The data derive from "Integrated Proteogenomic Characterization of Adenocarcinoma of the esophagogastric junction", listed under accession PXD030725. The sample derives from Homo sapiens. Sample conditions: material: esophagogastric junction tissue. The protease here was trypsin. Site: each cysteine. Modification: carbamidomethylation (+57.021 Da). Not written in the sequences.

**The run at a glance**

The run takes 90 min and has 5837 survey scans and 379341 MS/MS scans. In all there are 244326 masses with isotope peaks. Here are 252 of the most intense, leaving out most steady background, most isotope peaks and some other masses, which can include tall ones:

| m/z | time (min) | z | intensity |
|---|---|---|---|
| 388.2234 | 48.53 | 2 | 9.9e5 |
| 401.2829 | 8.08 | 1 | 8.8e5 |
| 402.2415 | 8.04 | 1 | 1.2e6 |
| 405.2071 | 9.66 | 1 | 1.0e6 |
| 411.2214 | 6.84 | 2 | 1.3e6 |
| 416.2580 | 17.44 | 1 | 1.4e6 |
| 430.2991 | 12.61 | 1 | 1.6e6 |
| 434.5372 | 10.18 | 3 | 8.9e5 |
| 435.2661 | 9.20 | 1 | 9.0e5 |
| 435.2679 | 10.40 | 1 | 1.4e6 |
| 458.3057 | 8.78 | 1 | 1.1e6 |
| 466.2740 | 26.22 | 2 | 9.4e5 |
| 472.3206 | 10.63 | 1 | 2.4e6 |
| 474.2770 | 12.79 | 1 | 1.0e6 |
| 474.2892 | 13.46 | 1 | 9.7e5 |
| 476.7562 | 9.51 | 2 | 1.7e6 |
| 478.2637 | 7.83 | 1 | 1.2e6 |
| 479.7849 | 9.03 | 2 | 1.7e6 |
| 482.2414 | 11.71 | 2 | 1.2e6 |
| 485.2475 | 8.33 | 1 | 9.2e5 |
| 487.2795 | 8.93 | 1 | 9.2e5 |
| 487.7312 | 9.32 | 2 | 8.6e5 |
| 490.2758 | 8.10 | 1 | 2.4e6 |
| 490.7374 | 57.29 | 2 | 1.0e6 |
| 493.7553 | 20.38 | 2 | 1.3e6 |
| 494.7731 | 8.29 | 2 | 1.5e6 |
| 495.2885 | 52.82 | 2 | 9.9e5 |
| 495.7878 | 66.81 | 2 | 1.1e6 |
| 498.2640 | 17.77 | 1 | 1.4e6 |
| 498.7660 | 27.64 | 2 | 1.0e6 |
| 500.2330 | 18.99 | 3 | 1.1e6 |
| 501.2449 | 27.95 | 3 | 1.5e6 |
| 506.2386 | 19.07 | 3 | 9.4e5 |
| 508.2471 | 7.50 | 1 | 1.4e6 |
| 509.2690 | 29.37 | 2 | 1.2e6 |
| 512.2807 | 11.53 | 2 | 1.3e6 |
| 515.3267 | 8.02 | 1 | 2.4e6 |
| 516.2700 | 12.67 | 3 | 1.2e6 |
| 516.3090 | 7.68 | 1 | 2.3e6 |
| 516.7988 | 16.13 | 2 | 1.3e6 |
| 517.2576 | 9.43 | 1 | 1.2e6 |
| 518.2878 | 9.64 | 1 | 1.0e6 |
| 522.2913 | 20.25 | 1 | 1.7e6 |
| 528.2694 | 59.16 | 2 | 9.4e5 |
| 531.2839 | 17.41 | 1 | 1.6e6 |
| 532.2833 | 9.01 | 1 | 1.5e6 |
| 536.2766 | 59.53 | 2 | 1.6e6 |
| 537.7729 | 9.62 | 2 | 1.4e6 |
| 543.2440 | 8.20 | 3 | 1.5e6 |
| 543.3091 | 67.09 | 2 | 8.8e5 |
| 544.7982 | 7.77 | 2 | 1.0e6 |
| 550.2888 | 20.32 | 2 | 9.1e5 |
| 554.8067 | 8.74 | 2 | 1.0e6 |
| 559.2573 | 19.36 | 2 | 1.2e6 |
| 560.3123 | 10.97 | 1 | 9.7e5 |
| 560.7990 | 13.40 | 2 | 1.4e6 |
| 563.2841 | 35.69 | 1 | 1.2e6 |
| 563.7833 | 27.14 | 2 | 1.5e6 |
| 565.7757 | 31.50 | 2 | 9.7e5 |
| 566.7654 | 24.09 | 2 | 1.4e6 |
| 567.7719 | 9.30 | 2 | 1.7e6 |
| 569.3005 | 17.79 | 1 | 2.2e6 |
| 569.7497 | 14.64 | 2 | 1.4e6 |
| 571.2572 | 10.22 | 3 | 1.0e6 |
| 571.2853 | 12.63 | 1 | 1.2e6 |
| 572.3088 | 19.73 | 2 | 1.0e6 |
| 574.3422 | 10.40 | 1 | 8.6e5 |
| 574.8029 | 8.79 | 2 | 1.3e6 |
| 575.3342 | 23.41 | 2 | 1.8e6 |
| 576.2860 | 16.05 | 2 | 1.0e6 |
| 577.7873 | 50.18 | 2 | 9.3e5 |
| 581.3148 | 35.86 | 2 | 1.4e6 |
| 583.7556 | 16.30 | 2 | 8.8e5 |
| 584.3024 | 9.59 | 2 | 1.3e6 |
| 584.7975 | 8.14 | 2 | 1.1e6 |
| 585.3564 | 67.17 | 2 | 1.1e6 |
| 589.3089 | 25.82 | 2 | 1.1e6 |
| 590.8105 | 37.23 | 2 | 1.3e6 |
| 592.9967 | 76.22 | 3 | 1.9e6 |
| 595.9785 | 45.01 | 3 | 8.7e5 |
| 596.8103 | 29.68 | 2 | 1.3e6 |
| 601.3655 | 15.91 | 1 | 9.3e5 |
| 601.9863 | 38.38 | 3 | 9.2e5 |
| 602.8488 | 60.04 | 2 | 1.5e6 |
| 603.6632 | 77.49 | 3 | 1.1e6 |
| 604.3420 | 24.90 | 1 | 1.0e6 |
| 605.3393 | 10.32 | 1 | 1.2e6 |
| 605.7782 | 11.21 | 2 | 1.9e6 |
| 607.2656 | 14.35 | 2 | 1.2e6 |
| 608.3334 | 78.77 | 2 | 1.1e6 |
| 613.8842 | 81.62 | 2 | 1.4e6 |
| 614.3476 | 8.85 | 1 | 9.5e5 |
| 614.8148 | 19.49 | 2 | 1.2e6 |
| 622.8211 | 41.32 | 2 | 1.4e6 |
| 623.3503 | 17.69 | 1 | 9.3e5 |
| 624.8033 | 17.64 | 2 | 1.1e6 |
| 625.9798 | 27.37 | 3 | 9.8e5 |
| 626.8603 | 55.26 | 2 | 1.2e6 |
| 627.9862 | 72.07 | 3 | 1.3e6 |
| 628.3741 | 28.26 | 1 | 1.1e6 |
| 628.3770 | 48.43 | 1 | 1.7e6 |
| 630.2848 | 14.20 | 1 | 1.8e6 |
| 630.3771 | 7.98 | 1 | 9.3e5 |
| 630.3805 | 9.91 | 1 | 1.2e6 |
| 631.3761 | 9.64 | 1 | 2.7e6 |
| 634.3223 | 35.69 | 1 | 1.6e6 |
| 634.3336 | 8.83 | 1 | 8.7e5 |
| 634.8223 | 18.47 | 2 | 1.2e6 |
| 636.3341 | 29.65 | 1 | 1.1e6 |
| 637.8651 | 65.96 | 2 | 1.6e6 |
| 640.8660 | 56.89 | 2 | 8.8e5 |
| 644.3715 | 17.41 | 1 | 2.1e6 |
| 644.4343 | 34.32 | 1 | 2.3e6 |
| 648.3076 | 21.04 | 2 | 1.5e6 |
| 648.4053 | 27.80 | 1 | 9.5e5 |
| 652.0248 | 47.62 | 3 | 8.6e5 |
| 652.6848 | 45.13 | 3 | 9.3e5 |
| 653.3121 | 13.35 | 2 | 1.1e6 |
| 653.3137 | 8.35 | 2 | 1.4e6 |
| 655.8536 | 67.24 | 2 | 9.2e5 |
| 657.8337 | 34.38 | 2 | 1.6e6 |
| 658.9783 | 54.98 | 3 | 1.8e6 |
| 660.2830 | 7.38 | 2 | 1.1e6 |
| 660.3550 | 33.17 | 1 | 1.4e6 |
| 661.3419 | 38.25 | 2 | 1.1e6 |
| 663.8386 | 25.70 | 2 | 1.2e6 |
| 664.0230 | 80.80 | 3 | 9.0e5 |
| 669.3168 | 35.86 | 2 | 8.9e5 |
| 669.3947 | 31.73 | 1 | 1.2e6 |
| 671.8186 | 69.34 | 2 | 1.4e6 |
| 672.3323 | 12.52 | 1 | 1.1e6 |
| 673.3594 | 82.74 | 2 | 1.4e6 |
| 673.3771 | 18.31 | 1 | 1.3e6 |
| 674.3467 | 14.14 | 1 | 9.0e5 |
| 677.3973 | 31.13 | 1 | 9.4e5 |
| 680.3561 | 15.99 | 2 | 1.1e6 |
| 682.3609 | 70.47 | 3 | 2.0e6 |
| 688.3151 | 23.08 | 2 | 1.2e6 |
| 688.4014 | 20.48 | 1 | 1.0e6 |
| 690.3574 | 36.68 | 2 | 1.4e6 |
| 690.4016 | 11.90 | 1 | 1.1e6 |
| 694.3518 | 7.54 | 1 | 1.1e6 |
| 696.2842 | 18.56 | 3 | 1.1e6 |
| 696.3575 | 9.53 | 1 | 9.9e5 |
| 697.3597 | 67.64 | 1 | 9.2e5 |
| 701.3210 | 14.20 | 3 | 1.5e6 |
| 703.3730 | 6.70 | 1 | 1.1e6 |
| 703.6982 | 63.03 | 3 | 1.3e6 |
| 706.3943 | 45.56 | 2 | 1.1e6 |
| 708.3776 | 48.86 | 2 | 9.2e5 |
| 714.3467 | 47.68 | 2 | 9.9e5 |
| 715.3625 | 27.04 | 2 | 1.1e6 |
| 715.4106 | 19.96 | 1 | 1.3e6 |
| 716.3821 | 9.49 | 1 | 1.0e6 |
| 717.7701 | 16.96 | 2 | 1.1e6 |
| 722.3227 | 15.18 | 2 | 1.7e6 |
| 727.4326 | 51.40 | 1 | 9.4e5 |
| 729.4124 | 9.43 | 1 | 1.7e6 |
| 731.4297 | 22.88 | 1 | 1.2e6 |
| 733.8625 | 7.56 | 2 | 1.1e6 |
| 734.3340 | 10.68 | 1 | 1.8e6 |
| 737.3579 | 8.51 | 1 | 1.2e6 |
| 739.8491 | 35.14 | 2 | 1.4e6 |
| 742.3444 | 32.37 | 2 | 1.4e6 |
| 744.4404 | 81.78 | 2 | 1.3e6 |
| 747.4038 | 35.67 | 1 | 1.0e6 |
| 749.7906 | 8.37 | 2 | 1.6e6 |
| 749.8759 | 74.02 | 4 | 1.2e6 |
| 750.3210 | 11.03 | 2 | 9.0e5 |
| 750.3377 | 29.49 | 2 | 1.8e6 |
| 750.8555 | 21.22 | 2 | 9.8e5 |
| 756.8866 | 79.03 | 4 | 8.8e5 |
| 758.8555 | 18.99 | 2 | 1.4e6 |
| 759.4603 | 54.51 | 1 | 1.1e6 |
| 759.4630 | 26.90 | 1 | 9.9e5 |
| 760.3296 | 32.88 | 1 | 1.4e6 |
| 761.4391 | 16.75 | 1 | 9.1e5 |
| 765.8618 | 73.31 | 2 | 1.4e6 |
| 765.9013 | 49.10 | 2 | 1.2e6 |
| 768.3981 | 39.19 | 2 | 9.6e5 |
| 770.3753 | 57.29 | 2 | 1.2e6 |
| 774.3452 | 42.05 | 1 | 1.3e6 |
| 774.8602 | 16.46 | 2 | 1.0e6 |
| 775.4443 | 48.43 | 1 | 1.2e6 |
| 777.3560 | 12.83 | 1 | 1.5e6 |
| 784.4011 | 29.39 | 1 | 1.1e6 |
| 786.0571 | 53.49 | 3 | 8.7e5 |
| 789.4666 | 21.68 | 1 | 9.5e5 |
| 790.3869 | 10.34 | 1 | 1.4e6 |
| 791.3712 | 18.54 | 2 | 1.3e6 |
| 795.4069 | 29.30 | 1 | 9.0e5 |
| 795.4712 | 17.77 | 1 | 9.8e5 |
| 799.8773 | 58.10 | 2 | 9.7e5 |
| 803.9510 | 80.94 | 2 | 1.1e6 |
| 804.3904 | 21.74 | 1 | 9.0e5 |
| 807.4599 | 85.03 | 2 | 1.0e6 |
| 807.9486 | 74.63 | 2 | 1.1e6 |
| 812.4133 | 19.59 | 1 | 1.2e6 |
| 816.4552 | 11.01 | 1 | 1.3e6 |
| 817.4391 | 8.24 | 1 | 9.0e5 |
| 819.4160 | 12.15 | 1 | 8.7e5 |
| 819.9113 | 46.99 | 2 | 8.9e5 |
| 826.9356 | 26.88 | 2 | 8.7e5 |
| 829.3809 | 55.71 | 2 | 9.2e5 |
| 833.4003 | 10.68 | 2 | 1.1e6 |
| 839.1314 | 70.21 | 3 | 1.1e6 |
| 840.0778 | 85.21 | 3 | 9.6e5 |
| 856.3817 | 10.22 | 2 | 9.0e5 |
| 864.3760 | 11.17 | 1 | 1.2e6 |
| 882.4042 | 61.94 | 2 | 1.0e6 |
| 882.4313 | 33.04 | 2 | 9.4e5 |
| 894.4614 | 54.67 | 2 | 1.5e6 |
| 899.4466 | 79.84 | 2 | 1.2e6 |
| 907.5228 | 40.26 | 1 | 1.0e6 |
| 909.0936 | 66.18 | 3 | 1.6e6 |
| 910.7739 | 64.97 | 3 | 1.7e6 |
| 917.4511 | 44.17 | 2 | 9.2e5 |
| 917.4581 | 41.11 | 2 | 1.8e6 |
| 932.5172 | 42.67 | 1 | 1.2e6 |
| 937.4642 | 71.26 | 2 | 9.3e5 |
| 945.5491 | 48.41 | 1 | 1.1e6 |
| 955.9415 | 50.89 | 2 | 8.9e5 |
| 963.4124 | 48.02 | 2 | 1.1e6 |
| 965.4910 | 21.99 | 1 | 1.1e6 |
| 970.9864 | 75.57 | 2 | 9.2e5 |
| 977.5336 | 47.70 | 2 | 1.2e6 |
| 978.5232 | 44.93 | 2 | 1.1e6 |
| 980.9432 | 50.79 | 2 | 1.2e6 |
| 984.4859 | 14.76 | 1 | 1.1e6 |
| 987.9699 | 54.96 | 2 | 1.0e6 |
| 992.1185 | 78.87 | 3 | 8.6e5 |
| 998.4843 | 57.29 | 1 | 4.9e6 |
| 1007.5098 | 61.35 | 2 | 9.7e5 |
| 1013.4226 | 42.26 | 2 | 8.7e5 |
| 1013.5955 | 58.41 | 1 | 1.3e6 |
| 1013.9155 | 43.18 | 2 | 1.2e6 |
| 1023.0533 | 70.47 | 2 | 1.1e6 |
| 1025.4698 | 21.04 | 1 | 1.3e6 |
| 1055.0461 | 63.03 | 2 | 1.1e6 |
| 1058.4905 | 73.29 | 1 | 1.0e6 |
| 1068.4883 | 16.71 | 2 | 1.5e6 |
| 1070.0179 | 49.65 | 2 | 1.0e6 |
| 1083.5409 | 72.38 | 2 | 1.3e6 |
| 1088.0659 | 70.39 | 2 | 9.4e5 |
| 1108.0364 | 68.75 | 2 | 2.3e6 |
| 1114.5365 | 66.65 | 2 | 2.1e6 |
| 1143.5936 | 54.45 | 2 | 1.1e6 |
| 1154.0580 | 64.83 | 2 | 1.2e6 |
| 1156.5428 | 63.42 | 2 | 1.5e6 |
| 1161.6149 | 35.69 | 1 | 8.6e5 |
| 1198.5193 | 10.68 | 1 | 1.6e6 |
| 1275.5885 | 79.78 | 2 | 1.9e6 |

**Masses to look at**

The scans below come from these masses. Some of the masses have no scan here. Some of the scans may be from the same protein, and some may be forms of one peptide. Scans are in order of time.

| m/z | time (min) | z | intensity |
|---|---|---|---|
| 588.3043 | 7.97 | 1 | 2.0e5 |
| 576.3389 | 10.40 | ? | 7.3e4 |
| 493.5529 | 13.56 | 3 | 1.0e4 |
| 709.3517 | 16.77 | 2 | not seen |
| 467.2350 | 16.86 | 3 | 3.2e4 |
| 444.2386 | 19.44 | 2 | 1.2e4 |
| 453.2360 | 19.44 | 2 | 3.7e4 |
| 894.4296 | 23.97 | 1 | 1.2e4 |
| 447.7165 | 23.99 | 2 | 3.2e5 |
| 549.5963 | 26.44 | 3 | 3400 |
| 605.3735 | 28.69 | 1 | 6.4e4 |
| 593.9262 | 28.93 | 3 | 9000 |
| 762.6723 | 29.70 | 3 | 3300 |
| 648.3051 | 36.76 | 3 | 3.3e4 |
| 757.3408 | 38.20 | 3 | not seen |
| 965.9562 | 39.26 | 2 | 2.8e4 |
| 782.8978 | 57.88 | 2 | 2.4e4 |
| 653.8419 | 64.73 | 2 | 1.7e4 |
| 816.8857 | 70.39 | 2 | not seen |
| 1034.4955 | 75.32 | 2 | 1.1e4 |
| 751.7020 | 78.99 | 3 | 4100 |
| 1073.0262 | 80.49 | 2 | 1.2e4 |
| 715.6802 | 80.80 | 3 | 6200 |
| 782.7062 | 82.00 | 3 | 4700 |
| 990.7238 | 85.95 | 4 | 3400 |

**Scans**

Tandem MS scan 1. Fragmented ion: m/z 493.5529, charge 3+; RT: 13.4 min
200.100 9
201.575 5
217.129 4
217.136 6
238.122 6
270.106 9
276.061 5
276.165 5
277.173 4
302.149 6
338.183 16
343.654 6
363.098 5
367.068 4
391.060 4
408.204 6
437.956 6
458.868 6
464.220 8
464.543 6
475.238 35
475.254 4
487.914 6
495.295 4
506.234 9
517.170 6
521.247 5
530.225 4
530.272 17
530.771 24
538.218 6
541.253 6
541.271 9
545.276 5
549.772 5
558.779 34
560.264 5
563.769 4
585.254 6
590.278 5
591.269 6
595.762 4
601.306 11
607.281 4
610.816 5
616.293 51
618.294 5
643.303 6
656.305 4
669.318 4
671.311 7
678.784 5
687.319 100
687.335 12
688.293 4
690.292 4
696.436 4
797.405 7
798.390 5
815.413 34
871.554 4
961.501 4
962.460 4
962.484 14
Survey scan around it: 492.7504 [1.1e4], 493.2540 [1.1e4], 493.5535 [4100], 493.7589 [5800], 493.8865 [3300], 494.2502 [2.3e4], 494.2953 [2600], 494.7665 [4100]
Labelled peaks:
y2 +YR: 338.183
y3 +H: 475.238
y3^2: 238.122
y4 +D: 590.278
y5 +P: 687.319
y6 +K: 815.413
y6^2: 408.204
y7 +F: 962.484
y8^2 +P: 530.272
y9^2 +G: 558.779
y10^2 +D: 616.293
y11^3 +C: 464.543
b3 +SCD: 363.098
b5 +GP: 517.170
y5-18: 669.318
y6-18: 797.405
y6-17: 798.390
y9-18^2: 549.772
y10-18^2: 607.281
internal-DGP: 270.106
internal-GPF: 302.149
Best match: SCDGPFKPDHYR
Chance of being right: 99%
From: Adenosylhomocysteinase (AHCY, P23526)

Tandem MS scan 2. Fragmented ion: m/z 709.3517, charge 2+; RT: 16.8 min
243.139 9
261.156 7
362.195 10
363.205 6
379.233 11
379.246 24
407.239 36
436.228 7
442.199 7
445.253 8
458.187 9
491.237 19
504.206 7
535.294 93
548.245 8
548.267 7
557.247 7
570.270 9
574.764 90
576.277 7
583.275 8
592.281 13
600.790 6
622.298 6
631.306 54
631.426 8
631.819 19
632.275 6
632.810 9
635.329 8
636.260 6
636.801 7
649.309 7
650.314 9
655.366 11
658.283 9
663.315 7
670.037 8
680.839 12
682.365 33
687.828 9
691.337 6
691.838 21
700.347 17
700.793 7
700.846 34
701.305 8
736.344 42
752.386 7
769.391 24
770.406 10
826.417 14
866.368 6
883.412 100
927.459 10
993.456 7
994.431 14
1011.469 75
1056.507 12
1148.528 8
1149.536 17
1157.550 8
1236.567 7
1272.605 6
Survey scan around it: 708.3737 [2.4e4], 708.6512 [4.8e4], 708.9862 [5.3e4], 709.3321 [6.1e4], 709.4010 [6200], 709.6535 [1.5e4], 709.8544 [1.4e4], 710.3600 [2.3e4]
Labelled peaks:
y2 +NK: 261.156
y3 +T: 362.195
y4 +E: 491.237
y5 +T: 592.281
y6 +G: 649.309
y7 +S: 736.344
y8 +F: 883.412
y9 +Q: 1011.469
y10 +H: 1148.528
y10^2: 574.764
y11^2 +L: 631.306
y12^2 +V: 680.839
b4: 407.239
b5 +Q: 535.294
b6 +F: 682.365
b7 +S: 769.391
b8 +G: 826.417
b9 +T: 927.459
b10 +E: 1056.507
b11 +T: 1157.550
y6-17: 632.275
y8-17: 866.368
y9-18: 993.456
y9-17: 994.431
y11-18^2: 622.298
b11-18^2: 570.270
a4: 379.246
precursor-18^2: 700.347
precursor-17^2: 700.846
Best match: GVLHQFSGTETNK
Chance of being right: 99%
From: Adenylate kinase 4, mitochondrial (AK4, P27144)

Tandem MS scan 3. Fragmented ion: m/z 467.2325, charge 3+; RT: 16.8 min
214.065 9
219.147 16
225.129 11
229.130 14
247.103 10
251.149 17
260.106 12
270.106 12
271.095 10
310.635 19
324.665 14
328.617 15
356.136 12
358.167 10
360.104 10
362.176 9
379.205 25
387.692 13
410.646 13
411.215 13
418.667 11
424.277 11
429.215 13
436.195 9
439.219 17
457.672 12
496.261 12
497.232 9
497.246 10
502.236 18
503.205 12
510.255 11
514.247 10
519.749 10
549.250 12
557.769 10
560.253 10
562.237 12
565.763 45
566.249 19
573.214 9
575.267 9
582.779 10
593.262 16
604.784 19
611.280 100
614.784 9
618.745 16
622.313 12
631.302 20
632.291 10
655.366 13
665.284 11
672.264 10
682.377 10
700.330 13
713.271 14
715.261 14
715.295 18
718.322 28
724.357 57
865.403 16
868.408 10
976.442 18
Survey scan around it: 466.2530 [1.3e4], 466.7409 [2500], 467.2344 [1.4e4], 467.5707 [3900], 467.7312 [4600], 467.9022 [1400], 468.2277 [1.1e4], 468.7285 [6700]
Labelled peaks:
y6: 631.302
y8 +FS: 865.403
y9^2 +Q: 497.232
y10^2 +H: 565.763
y11^2 +L: 622.313
b6: 682.377
b10^2: 519.749
y7-18: 700.330
y9-17: 976.442
Best match: GVLHQFSGT[Dehydrated]ETNK
Chance of being right: 35%
Lower-ranked matches: GVLHQFSGTET[Dehydrated]NK - 20%; GVLHQFSGTE[Dehydrated]TNK - 15%; GVLHQFS[Dehydrated]GTETNK - 15%
Localization is not certain.
From: Adenylate kinase 4, mitochondrial (AK4, P27144)

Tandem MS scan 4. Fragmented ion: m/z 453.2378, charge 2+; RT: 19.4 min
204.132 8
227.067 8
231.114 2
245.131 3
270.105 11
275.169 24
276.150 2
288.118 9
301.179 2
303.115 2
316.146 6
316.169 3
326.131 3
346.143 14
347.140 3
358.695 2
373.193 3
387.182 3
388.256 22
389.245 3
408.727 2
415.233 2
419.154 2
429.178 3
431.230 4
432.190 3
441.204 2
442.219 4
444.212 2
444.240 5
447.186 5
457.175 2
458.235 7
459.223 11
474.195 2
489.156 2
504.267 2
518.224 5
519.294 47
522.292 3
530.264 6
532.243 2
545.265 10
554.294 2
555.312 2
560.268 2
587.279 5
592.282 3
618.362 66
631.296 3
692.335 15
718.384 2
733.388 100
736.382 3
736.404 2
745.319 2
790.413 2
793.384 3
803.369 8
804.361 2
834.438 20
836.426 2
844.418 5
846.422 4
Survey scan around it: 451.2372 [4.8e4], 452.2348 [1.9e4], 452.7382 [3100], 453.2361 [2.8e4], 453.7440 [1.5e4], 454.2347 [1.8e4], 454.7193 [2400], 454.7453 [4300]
Labelled peaks:
y2 +GK: 204.132
y3 +A: 275.169
y4 +I: 388.256
y5 +M: 519.294
y6 +V: 618.362
y7 +D: 733.388
y8 +T: 834.438
b3 +ATD: 288.118
b4 +V: 387.182
b5 +M: 518.224
b3-18: 270.105
precursor-18^2: 444.240
internal-VM: 231.114
internal-MI: 245.131
internal-TDV: 316.146
internal-MIA: 316.169
internal-DVM: 346.143
internal-VMIA: 415.233
internal-TDVM: 447.186
internal-DVMI: 459.223
Best match: ATDVMIAGK
Chance of being right: 99%
From: Adenosylhomocysteinase (AHCY, P23526)

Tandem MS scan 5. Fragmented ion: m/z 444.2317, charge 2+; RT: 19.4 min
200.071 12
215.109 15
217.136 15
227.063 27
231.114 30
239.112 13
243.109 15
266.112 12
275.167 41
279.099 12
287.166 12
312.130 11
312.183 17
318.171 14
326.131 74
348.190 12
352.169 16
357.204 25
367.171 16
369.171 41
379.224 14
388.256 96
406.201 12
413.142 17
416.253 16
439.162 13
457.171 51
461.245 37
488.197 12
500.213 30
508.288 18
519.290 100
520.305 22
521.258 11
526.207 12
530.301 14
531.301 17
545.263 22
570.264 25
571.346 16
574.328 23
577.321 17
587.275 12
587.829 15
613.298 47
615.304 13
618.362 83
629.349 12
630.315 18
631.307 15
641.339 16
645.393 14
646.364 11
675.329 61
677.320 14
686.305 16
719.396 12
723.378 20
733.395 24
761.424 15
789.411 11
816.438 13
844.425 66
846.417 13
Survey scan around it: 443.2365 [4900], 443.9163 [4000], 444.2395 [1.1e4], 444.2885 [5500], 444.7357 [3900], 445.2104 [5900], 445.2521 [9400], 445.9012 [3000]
Against scan 4, this peptide measures about 18.01 Da lighter. Recurring here: that scan's y3, y4, y5, y6 and y7. Moved by the same mass: scan 4's b4 to 369.171, b5 to 500.213, y8 to 816.438.
Labelled peaks:
y3 +AGK: 275.167
y4 +I: 388.256
y5 +M: 519.290
y6 +V: 618.362
y7 +D: 733.395
y8 +T[Dehydrated]: 816.438
b4: 369.171
b5 +M: 500.213
b6 +I: 613.298
Best match: AT[Dehydrated]DVMIAGK
Chance of being right: 85%
Lower-ranked matches: ATD[Dehydrated]VMIAGK - 5%
Localization is not certain.
From: Adenosylhomocysteinase (AHCY, P23526)

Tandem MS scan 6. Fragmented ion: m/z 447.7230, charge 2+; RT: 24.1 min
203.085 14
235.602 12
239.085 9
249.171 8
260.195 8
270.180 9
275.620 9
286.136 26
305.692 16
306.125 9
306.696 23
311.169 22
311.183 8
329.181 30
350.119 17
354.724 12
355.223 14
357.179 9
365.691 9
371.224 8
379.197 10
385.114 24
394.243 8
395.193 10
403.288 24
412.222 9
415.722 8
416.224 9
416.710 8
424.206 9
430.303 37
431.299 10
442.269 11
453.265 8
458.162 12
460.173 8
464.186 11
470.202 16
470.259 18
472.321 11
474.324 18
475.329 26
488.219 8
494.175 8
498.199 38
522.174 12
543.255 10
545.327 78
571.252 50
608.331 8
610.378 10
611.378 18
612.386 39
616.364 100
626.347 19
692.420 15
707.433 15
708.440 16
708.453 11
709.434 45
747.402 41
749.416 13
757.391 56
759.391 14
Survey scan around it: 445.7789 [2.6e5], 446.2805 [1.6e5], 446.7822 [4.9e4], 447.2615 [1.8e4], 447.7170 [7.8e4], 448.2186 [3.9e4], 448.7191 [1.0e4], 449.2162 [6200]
Labelled peaks:
y2 +LK: 260.195
y4 +GI: 430.303
y5 +N[Deamidated]: 545.327
y6 +A: 616.364
y7 +M: 747.402
b3 +M[Oxidation]MA: 350.119
y7-17^2: 365.691
b6-64: 571.252
precursor-64^2: 415.722
internal-N[Deamidated]GI: 286.136
Best match: M[Oxidation]MAN[Deamidated]GILK
Chance of being right: 98%
From: Adenosylhomocysteinase (AHCY, P23526)

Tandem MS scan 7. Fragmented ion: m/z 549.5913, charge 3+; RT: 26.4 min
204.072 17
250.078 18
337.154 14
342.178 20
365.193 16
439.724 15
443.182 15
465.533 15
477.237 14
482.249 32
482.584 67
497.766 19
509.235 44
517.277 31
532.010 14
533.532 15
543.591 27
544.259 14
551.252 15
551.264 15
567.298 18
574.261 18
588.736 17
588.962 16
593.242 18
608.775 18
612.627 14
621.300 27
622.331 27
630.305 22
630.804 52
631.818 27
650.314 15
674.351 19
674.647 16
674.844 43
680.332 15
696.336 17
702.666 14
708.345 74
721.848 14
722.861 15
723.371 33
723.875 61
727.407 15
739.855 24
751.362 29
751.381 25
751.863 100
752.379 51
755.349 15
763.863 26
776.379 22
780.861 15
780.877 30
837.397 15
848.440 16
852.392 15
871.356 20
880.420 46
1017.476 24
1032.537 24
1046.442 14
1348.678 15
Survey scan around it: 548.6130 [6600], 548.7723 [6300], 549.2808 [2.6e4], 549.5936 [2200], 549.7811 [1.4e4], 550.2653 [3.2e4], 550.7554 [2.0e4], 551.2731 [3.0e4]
Labelled peaks:
y4: 551.252
y5 +V: 650.314
y6 +T: 751.381
y7 +E: 880.420
y8 +H: 1017.476
y8^2: 509.235
y12^2: 708.345
y13^2 +S: 751.863
b7: 630.305
y10-18^2: 621.300
precursor-18^3: 543.591
Best match: SGSGVIEHETVNDFR
Chance of being right: 99%
From: Interferon-induced helicase C domain-containing protein 1 (IFIH1, Q9BYX4)

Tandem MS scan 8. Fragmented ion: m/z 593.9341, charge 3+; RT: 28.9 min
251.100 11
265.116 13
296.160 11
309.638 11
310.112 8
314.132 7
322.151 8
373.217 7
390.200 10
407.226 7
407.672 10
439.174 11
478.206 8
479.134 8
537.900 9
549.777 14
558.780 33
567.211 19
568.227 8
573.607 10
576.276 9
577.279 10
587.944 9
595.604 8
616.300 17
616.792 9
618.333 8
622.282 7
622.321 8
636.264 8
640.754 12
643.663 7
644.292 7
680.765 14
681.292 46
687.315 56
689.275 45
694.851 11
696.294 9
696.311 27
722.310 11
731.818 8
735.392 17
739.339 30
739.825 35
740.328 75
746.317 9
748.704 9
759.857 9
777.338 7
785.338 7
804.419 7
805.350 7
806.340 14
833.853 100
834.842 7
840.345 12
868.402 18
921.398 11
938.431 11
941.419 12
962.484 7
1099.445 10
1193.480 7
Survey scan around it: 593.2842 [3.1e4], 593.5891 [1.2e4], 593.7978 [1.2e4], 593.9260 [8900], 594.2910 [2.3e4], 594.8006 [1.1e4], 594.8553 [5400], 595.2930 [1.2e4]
Relative to scan 1, this peptide measures about 301.14 Da heavier. Shared peaks include scan 1's y5, y7, y9^2 and y10^2.
Labelled peaks:
y5: 687.315
y7 +FK: 962.484
y9^2 +GP: 558.780
y10^2 +D: 616.300
y11^2 +C: 696.311
y12^2 +S: 739.825
y13^2 +M: 805.350
y14^2 +G: 833.853
y9-18^2: 549.777
precursor-18^3: 587.944
Best match: LGMSCDGPFKPDHYR
Chance of being right: 99%
From: Adenosylhomocysteinase (AHCY, P23526)

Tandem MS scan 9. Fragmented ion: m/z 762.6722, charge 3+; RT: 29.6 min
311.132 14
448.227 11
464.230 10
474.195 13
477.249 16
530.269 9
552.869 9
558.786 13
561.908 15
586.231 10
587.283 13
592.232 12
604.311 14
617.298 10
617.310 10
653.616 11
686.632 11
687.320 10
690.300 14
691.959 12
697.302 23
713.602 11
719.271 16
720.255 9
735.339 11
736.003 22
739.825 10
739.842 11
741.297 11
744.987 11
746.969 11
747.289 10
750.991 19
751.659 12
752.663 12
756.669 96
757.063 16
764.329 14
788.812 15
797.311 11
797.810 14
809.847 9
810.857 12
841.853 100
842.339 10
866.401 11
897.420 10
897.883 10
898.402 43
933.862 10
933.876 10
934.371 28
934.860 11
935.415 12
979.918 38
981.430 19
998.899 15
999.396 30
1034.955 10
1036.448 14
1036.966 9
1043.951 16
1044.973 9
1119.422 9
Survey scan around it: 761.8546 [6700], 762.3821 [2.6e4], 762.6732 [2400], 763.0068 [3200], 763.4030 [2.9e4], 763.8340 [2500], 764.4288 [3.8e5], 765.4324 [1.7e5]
Against scan 8, the neutral mass is about 506.21 Da heavier. The peaks in common include scan 8's y5, y9^2 and y12^2.
Labelled peaks:
y5: 687.320
y8^2 +PFK: 530.269
y9^2 +G: 558.786
y12^2 +SCD: 739.825
y14^2 +GM[Oxidation]: 841.853
y15^2 +L: 898.402
y16^2 +Y: 979.918
y16^3: 653.616
y17^2 +Q: 1043.951
b5: 604.311
y15-64^2: 866.401
y17-18^2: 1034.955
b3-17: 311.132
b4-17: 474.195
b5-17: 587.283
b16-17^2: 897.883
precursor-18^3: 756.669
Best match: QAQYLGM[Oxidation]SCDGPFKPDHYR
Chance of being right: 90%
From: Adenosylhomocysteinase (AHCY, P23526)

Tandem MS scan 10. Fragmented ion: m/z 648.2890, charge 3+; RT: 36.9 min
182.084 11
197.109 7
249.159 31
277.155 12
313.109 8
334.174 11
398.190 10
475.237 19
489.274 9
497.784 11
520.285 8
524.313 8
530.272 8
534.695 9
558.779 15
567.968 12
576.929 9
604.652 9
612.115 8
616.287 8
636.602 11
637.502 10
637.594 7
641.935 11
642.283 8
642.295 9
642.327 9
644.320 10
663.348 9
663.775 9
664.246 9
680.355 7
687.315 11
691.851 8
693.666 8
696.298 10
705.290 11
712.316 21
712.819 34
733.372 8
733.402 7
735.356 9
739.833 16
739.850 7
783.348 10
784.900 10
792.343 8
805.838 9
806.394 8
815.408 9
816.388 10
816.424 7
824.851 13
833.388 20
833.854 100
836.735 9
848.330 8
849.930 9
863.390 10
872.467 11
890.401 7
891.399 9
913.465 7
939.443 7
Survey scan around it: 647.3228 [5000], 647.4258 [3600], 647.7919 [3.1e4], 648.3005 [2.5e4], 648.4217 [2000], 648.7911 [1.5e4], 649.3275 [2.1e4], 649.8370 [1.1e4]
Relative to scan 8, the neutral mass is about 163.06 Da heavier. Recurring here: that scan's y5, y9^2, y10^2, y11^2, y12^2 and y14^2.
Labelled peaks:
y3 +HYR: 475.237
y5 +PD: 687.315
y6 +K: 815.408
y8^2 +PF: 530.272
y9^2 +G: 558.779
y10^2 +D: 616.287
y11^2 +C: 696.298
y12^2 +S: 739.833
y14^2 +GM: 833.854
y15^2 +L: 890.401
b2 +YL: 277.155
b3 +G: 334.174
y14-18^2: 824.851
a2: 249.159
precursor-18^3: 642.283
Best match: YLGMSCDGPFKPDHYR
Chance of being right: 99%
From: Adenosylhomocysteinase (AHCY, P23526)

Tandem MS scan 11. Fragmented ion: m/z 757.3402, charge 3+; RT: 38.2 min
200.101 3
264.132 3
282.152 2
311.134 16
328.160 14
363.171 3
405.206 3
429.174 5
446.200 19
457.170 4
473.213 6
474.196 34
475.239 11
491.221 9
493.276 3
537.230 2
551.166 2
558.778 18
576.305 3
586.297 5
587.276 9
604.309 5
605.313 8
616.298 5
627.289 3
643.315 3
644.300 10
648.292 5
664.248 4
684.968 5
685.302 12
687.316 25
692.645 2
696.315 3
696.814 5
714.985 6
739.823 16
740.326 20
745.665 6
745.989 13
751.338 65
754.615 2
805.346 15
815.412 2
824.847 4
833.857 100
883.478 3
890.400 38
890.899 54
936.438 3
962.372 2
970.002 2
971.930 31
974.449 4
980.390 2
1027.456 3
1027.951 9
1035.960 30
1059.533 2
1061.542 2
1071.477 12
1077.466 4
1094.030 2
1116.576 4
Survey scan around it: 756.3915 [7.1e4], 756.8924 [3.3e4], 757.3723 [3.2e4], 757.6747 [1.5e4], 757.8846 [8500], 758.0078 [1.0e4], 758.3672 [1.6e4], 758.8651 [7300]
Compared with scan 9, the neutral mass is about 16.00 Da lighter. The peaks in common include scan 9's b5, y5, y9^2 and y12^2. Shifted by that mass, divided by the ion's charge: scan 9's y14^2 to 833.857, y15^2 to 890.400, y16^2 to 971.930, y16^3 to 648.292, y17^2 to 1035.960.
Labelled peaks:
y3 +HYR: 475.239
y5 +PD: 687.316
y6 +K: 815.412
y8 +PF: 1059.533
y9^2 +G: 558.778
y10^2 +D: 616.298
y11^2 +C: 696.315
y12^2 +S: 739.823
y13^2 +M: 805.346
y14^2 +G: 833.857
y15^2 +L: 890.400
y16^2 +Y: 971.930
y16^3: 648.292
y17^2 +Q: 1035.960
y18^2 +A: 1071.477
b2 +QA: 200.101
b3 +Q: 328.160
b4 +Y: 491.221
b5 +L: 604.309
y14-18^2: 824.847
y17-17^2: 1027.456
b3-17: 311.134
b4-18: 473.213
b4-17: 474.196
b5-18: 586.297
b5-17: 587.276
b6-18: 643.315
b6-17: 644.300
precursor-18^3: 751.338
y12^2+i: 740.326
y15^2+i: 890.899
Best match: QAQYLGMSCDGPFKPDHYR
Chance of being right: 99%
From: Adenosylhomocysteinase (AHCY, P23526)

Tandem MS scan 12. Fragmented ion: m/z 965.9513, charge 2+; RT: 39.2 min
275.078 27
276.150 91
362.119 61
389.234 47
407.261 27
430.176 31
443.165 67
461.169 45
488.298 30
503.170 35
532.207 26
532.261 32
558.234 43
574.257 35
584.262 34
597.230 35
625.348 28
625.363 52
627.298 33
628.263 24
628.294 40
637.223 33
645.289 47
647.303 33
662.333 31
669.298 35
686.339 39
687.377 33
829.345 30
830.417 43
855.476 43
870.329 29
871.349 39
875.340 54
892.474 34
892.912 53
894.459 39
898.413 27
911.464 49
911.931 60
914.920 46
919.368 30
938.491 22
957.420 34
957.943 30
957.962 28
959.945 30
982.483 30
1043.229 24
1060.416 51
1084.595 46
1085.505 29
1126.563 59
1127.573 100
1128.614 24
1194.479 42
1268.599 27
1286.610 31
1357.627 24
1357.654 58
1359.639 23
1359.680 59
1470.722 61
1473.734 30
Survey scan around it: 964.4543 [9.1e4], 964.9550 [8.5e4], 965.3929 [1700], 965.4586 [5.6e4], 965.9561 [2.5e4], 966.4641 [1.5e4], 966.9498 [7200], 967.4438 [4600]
Labelled peaks:
y3 +IEK: 389.234
y5 +HV: 625.363
y10: 1126.563
y11 +C: 1286.610
y12 +A: 1357.654
y13 +L: 1470.722
b2 +NC: 275.078
b3 +S: 362.119
b5 +VL: 574.257
b16^2: 892.912
y11-18: 1268.599
b4-18: 443.165
b6-18: 627.298
b8-17: 875.340
b10-18: 1060.416
Best match: NCSVLACSGEDIHVIEK
Chance of being right: 99%
From: Interferon-induced helicase C domain-containing protein 1 (IFIH1, Q9BYX4)

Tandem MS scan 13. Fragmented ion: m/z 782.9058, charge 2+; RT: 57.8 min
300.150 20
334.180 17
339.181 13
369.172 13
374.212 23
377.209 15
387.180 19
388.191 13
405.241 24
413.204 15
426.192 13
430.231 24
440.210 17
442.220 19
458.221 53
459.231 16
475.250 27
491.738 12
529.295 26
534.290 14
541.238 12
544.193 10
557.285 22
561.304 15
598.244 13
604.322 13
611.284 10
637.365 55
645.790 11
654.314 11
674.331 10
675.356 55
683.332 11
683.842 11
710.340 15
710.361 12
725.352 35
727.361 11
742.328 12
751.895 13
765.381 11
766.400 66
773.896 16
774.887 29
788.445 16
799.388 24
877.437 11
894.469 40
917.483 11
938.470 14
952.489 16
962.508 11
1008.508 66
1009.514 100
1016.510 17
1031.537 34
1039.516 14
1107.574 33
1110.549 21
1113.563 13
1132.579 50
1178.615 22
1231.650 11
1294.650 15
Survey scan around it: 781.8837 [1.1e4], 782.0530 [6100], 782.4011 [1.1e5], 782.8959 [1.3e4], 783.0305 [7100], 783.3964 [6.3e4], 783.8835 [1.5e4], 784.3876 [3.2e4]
Labelled peaks:
y3 +QAR: 374.212
y5 +MV: 604.322
y6 +A: 675.356
y7 +I: 788.445
y8 +E: 917.483
y9 +N: 1031.537
y10 +T: 1132.579
y11 +V: 1231.650
b3 +YGL: 334.180
b5 +VT: 534.290
precursor-18^2: 773.896
Best match: YGLVTNEIAMVQAR
Chance of being right: 99%
From: Interferon-induced helicase C domain-containing protein 1 (IFIH1, Q9BYX4)

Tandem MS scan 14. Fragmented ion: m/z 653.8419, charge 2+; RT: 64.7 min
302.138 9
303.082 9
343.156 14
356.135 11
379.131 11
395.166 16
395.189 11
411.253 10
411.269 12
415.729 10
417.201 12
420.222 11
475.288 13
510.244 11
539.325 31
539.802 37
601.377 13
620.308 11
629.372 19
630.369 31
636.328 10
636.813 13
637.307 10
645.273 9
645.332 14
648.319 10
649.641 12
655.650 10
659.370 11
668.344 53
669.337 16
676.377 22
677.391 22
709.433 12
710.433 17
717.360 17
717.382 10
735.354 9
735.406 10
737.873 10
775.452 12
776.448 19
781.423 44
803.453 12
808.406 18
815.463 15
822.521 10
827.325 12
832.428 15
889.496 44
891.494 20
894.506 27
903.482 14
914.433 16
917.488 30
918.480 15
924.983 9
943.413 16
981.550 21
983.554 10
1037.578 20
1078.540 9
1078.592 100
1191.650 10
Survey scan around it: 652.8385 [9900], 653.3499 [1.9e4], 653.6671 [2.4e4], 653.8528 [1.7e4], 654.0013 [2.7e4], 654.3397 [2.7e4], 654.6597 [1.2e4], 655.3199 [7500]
Labelled peaks:
y3 +LCK: 420.222
y5 +TF: 668.344
y6 +I: 781.423
y7 +L: 894.506
y8 +S: 981.550
y9 +P: 1078.592
y9^2: 539.802
b4-18: 395.166
precursor-17^2: 645.332
internal-LITF: 475.288
internal-PSLITF: 659.370
Best match: NNPSLITFLCK
Chance of being right: 99%
From: Interferon-induced helicase C domain-containing protein 1 (IFIH1, Q9BYX4)

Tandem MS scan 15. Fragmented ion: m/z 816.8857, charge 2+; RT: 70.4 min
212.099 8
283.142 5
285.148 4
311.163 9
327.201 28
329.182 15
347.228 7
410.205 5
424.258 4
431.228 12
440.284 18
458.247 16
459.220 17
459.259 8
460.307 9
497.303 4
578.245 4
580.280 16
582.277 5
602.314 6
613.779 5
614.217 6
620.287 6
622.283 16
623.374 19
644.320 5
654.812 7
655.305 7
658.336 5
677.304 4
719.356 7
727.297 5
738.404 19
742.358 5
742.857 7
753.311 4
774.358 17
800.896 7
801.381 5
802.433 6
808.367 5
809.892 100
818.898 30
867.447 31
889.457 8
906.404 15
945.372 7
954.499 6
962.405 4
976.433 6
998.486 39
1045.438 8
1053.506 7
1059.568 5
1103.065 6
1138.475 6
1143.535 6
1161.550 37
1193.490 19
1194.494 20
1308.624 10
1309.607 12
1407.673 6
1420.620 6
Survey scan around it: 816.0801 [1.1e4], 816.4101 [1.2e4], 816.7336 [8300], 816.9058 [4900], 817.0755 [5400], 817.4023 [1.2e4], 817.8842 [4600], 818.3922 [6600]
Labelled peaks:
y5: 580.280
y7 +GH: 774.358
y9 +AM: 976.433
y11 +GC: 1193.490
y13 +NL: 1420.620
b3 +LVN: 327.201
b4 +L: 440.284
b5 +G: 497.303
b10: 1053.506
b14^2: 742.358
precursor-17^2: 808.367
b14^2+i: 742.857
y11+i: 1194.494
Best match: LVNLGCAMGHPSFVM
Chance of being right: 99%
From: Adenosylhomocysteinase (AHCY, P23526)

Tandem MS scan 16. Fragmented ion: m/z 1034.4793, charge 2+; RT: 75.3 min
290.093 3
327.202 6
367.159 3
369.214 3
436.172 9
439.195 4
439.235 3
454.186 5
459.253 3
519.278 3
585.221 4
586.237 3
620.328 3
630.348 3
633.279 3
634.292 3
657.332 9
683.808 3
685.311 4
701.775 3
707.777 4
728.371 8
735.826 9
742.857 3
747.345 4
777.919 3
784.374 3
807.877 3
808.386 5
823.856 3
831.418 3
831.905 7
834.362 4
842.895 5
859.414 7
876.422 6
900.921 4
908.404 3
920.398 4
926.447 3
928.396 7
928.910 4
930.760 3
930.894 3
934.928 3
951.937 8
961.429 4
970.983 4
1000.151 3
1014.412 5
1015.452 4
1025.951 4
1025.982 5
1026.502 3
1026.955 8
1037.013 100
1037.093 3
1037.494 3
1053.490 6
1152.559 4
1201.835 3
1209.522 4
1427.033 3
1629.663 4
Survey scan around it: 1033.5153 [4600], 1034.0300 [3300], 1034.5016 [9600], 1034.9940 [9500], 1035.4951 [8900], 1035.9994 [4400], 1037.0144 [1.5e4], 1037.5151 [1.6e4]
Relative to scan 15, this peptide measures about 435.19 Da heavier. The peaks in common include that scan's b3 and b10. Shifted by that mass: that scan's y5 to 1015.452 (y9 here), y7 to 1209.522 (y11 here).
Labelled peaks:
y3 +NSF: 367.159
y4 +S: 454.186
y5 +M: 585.221
y9: 1015.452
y11 +GH: 1209.522
y17^2: 928.396
b3 +LVN: 327.202
b6 +LGC: 657.332
b7 +A: 728.371
b8 +M: 859.414
b10 +GH: 1053.490
b15^2: 807.877
b17^2 +SN: 908.404
b18^2 +S: 951.937
y4-18: 436.172
b13-18^2: 683.808
b16-17^2: 842.895
a8: 831.418
precursor-17^2: 1025.951
b15^2+i: 808.386
Best match: LVNLGCAMGHPSFVMSNSF
Chance of being right: 99%
From: Adenosylhomocysteinase (AHCY, P23526)

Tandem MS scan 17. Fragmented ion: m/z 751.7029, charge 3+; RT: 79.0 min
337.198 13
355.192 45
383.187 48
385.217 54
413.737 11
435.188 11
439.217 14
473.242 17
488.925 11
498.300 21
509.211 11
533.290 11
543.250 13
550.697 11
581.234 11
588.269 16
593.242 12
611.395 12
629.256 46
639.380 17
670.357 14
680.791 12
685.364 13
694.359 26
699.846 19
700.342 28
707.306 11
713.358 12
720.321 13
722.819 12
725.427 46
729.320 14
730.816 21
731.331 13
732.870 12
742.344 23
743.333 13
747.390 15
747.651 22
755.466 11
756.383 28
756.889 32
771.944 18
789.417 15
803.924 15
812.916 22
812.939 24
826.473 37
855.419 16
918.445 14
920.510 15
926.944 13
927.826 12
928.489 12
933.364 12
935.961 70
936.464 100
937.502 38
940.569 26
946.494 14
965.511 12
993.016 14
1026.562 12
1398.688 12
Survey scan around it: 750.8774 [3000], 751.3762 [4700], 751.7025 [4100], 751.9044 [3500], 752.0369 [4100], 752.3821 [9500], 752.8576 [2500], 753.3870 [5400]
Labelled peaks:
y3 +HTK: 385.217
y4 +I: 498.300
y5 +L: 611.395
y6 +N: 725.427
y7 +T: 826.473
y7^2: 413.737
y13: 1398.688
y13^2: 699.846
y14^2 +L: 756.383
y15^2 +I: 812.939
y17^2 +N[Deamidated]M: 935.961
y20^3 +GPL: 713.358
b4: 383.187
b6 +N[Deamidated]M: 629.256
b7 +I: 742.344
b8 +L: 855.419
y14-18^2: 747.390
y15-18^2: 803.924
y17-18^2: 926.944
a4: 355.192
internal-LN[Deamidated]MI: 473.242
y13^2+i: 700.342
y14^2+i: 756.889
y17^2+i: 936.464
Best match: DGPLN[Deamidated]MILDDGGDLTNLIHTK
Chance of being right: 85%
From: Adenosylhomocysteinase (AHCY, P23526)

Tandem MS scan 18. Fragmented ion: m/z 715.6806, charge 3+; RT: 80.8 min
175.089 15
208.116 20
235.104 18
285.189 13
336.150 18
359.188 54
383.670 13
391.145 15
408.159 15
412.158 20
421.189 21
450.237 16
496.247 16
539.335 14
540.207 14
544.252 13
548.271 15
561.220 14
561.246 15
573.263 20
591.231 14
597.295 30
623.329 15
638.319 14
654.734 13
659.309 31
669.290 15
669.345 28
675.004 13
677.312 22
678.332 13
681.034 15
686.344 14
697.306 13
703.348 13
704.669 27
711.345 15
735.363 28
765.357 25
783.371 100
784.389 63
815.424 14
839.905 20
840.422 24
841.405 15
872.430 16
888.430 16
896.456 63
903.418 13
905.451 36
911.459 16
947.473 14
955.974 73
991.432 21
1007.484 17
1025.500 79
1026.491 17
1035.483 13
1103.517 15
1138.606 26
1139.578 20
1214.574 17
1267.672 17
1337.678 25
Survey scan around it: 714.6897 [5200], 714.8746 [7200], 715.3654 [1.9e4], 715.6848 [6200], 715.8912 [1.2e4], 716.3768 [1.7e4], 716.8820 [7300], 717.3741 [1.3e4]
Labelled peaks:
y3 +PDK: 359.188
y4 +H: 496.247
y5 +T: 597.295
y6 +W: 783.371
y7 +L: 896.456
y8 +E: 1025.500
y9 +I: 1138.606
y11 +AQ: 1337.678
y11^2: 669.345
y13^2 +VM: 784.389
y15^2 +NQ: 905.451
y16^2 +T: 955.974
b2 +SF: 235.104
b3 +T: 336.150
b6 +NQV: 677.312
y6-18: 765.357
y6-17^2: 383.670
y8-18: 1007.484
y14-17^2: 839.905
y16-17^2: 947.473
b5-17: 561.220
b6-18: 659.309
b10-17: 1103.517
Best match: SFTNQVMAQIELWTHPDK
Chance of being right: 99%
From: Adenosylhomocysteinase (AHCY, P23526)

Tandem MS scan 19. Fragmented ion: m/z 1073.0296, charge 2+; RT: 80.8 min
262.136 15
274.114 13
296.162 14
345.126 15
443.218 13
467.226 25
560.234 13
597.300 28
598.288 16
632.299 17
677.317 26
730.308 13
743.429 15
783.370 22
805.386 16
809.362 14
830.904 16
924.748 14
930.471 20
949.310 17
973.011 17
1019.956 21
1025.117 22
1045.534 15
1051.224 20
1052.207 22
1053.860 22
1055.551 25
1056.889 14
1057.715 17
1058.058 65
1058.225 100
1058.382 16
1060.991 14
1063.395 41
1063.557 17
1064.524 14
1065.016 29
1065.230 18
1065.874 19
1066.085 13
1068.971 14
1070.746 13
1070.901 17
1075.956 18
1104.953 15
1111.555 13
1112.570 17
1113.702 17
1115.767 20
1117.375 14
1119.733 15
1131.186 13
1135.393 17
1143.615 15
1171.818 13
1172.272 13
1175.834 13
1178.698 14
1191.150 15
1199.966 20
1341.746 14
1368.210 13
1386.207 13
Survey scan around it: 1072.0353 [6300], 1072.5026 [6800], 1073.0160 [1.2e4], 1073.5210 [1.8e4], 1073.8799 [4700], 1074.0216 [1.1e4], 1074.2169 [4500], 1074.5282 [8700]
Labelled peaks:
y2 +DK: 262.136
y5 +THP: 597.300
y6 +W: 783.370
b6: 677.317
precursor-17^2: 1064.524
Best match: SFTNQVMAQIELWTHPDK
Chance of being right: 40%
From: Adenosylhomocysteinase (AHCY, P23526), if the peptide is right

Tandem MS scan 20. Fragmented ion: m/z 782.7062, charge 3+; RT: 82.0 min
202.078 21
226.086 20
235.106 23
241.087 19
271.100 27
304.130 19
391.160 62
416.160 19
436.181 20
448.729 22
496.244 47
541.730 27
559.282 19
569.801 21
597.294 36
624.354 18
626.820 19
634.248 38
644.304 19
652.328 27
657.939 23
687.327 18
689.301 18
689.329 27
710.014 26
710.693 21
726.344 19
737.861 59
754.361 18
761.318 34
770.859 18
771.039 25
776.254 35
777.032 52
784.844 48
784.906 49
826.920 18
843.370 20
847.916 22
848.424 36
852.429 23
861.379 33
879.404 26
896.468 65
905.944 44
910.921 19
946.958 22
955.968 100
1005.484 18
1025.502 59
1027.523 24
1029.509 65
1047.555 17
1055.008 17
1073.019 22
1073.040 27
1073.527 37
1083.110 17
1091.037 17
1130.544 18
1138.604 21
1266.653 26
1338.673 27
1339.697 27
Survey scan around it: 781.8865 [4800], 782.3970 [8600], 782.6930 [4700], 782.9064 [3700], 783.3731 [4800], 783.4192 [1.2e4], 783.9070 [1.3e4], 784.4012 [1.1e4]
Relative to scan 18, the neutral mass is about 201.08 Da heavier. The peaks in common include that scan's y4, y5, y7, y8, y9 and y16^2. Shifted by that mass: scan 18's b2 to 436.181 (b4 here).
Labelled peaks:
y4: 496.244
y5 +T: 597.294
y7 +LW: 896.468
y7^2: 448.729
y8 +E: 1025.502
y9 +I: 1138.604
y9^2: 569.801
y10 +Q: 1266.653
y14^2: 848.424
y16^2 +TN: 955.968
y17^2 +F: 1029.509
y18^2 +S: 1073.019
b4: 436.181
y12-17^2: 726.344
y16-18^2: 946.958
b3-18: 271.100
b6-17: 634.248
b7-18: 761.318
b8-17: 861.379
precursor-17^3: 777.032
internal-SF: 235.106
y18^2+i: 1073.527
Best match: SNSFTNQVMAQIELWTHPDK
Chance of being right: 99%
From: Adenosylhomocysteinase (AHCY, P23526)

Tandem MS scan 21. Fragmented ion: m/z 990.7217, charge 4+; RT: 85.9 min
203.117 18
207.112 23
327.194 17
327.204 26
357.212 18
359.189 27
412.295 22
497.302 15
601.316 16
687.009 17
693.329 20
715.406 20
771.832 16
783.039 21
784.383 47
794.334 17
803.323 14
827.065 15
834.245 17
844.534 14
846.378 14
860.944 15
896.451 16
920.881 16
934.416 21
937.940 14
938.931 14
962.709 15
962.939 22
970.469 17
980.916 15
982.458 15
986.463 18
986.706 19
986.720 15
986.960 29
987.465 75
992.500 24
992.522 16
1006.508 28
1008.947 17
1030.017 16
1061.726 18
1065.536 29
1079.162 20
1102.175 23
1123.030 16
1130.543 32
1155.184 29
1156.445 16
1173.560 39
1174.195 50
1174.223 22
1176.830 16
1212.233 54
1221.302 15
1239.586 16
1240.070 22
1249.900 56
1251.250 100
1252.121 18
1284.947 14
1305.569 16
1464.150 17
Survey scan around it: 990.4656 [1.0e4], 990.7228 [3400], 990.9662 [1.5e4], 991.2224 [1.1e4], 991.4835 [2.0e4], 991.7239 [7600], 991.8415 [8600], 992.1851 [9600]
Compared with scan 18, the neutral mass is about 1814.84 Da heavier. Shared peaks include that scan's y3, y7 and y13^2.
Labelled peaks:
y3 +PDK: 359.189
y7: 896.451
y13^2: 784.383
y20^2: 1173.560
y30^3: 1155.184
y31^3 +G: 1174.195
y33^3 +NL: 1249.900
b3 +LVN: 327.204
b5 +LG: 497.302
precursor-17^4: 986.463
precursor-17^4+i: 986.706
precursor-17^4+i: 986.720
precursor-17^4+2i: 986.960
Best match: LVNLGCAMGHPSFVMSNSFTNQVMAQIELWTHPDK
Chance of being right: 60%
From: Adenosylhomocysteinase (AHCY, P23526), if the peptide is right

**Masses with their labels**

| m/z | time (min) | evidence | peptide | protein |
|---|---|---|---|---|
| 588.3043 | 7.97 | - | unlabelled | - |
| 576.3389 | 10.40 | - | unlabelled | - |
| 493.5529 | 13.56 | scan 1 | SCDGPFKPDHYR | AHCY |
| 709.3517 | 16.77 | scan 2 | GVLHQFSGTETNK | AK4 |
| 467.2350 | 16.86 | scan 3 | GVLHQFSGT[Dehydrated]ETNK (site uncertain) | AK4 |
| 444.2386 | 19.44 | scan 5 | AT[Dehydrated]DVMIAGK (site uncertain) | AHCY |
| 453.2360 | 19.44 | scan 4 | ATDVMIAGK | AHCY |
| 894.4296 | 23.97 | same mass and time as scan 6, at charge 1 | M[Oxidation]MAN[Deamidated]GILK | AHCY |
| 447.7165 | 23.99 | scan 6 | M[Oxidation]MAN[Deamidated]GILK | AHCY |
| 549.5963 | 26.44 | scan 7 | SGSGVIEHETVNDFR | IFIH1 |
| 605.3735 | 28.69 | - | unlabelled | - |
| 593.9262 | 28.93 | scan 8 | LGMSCDGPFKPDHYR | AHCY |
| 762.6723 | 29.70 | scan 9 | QAQYLGM[Oxidation]SCDGPFKPDHYR | AHCY |
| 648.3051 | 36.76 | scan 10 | YLGMSCDGPFKPDHYR | AHCY |
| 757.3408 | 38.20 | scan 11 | QAQYLGMSCDGPFKPDHYR | AHCY |
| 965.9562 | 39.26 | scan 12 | NCSVLACSGEDIHVIEK | IFIH1 |
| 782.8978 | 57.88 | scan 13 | YGLVTNEIAMVQAR | IFIH1 |
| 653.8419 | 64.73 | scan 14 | NNPSLITFLCK | IFIH1 |
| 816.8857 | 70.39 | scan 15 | LVNLGCAMGHPSFVM | AHCY |
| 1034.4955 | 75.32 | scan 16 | LVNLGCAMGHPSFVMSNSF | AHCY |
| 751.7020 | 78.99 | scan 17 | DGPLN[Deamidated]MILDDGGDLTNLIHTK | AHCY |
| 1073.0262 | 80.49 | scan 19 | SFTNQVMAQIELWTHPDK (only a guess) | AHCY, if the peptide is right |
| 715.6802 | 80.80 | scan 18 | SFTNQVMAQIELWTHPDK | AHCY |
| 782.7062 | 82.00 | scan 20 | SNSFTNQVMAQIELWTHPDK | AHCY |
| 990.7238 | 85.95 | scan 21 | LVNLGCAMGHPSFVMSNSFTNQVMAQIELWTHPDK (uncertain) | AHCY, if the peptide is right |

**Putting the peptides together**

- Scans 1, 4, 5, 6, 8, 9, 10, 11, 15, 16, 17, 18 and 20: 11 peptides of Adenosylhomocysteinase (AHCY, P23526). These scans cover residues 122-142, 167-174, 206-214, 344-378 and 413-431 of its 432 residues. Scans 19 and 21 may belong here too.
- Scans 7, 12, 13 and 14: 4 peptides of Interferon-induced helicase C domain-containing protein 1 (IFIH1, Q9BYX4). These scans cover residues 807-820, 836-850 and 898-925 of its 1025 residues.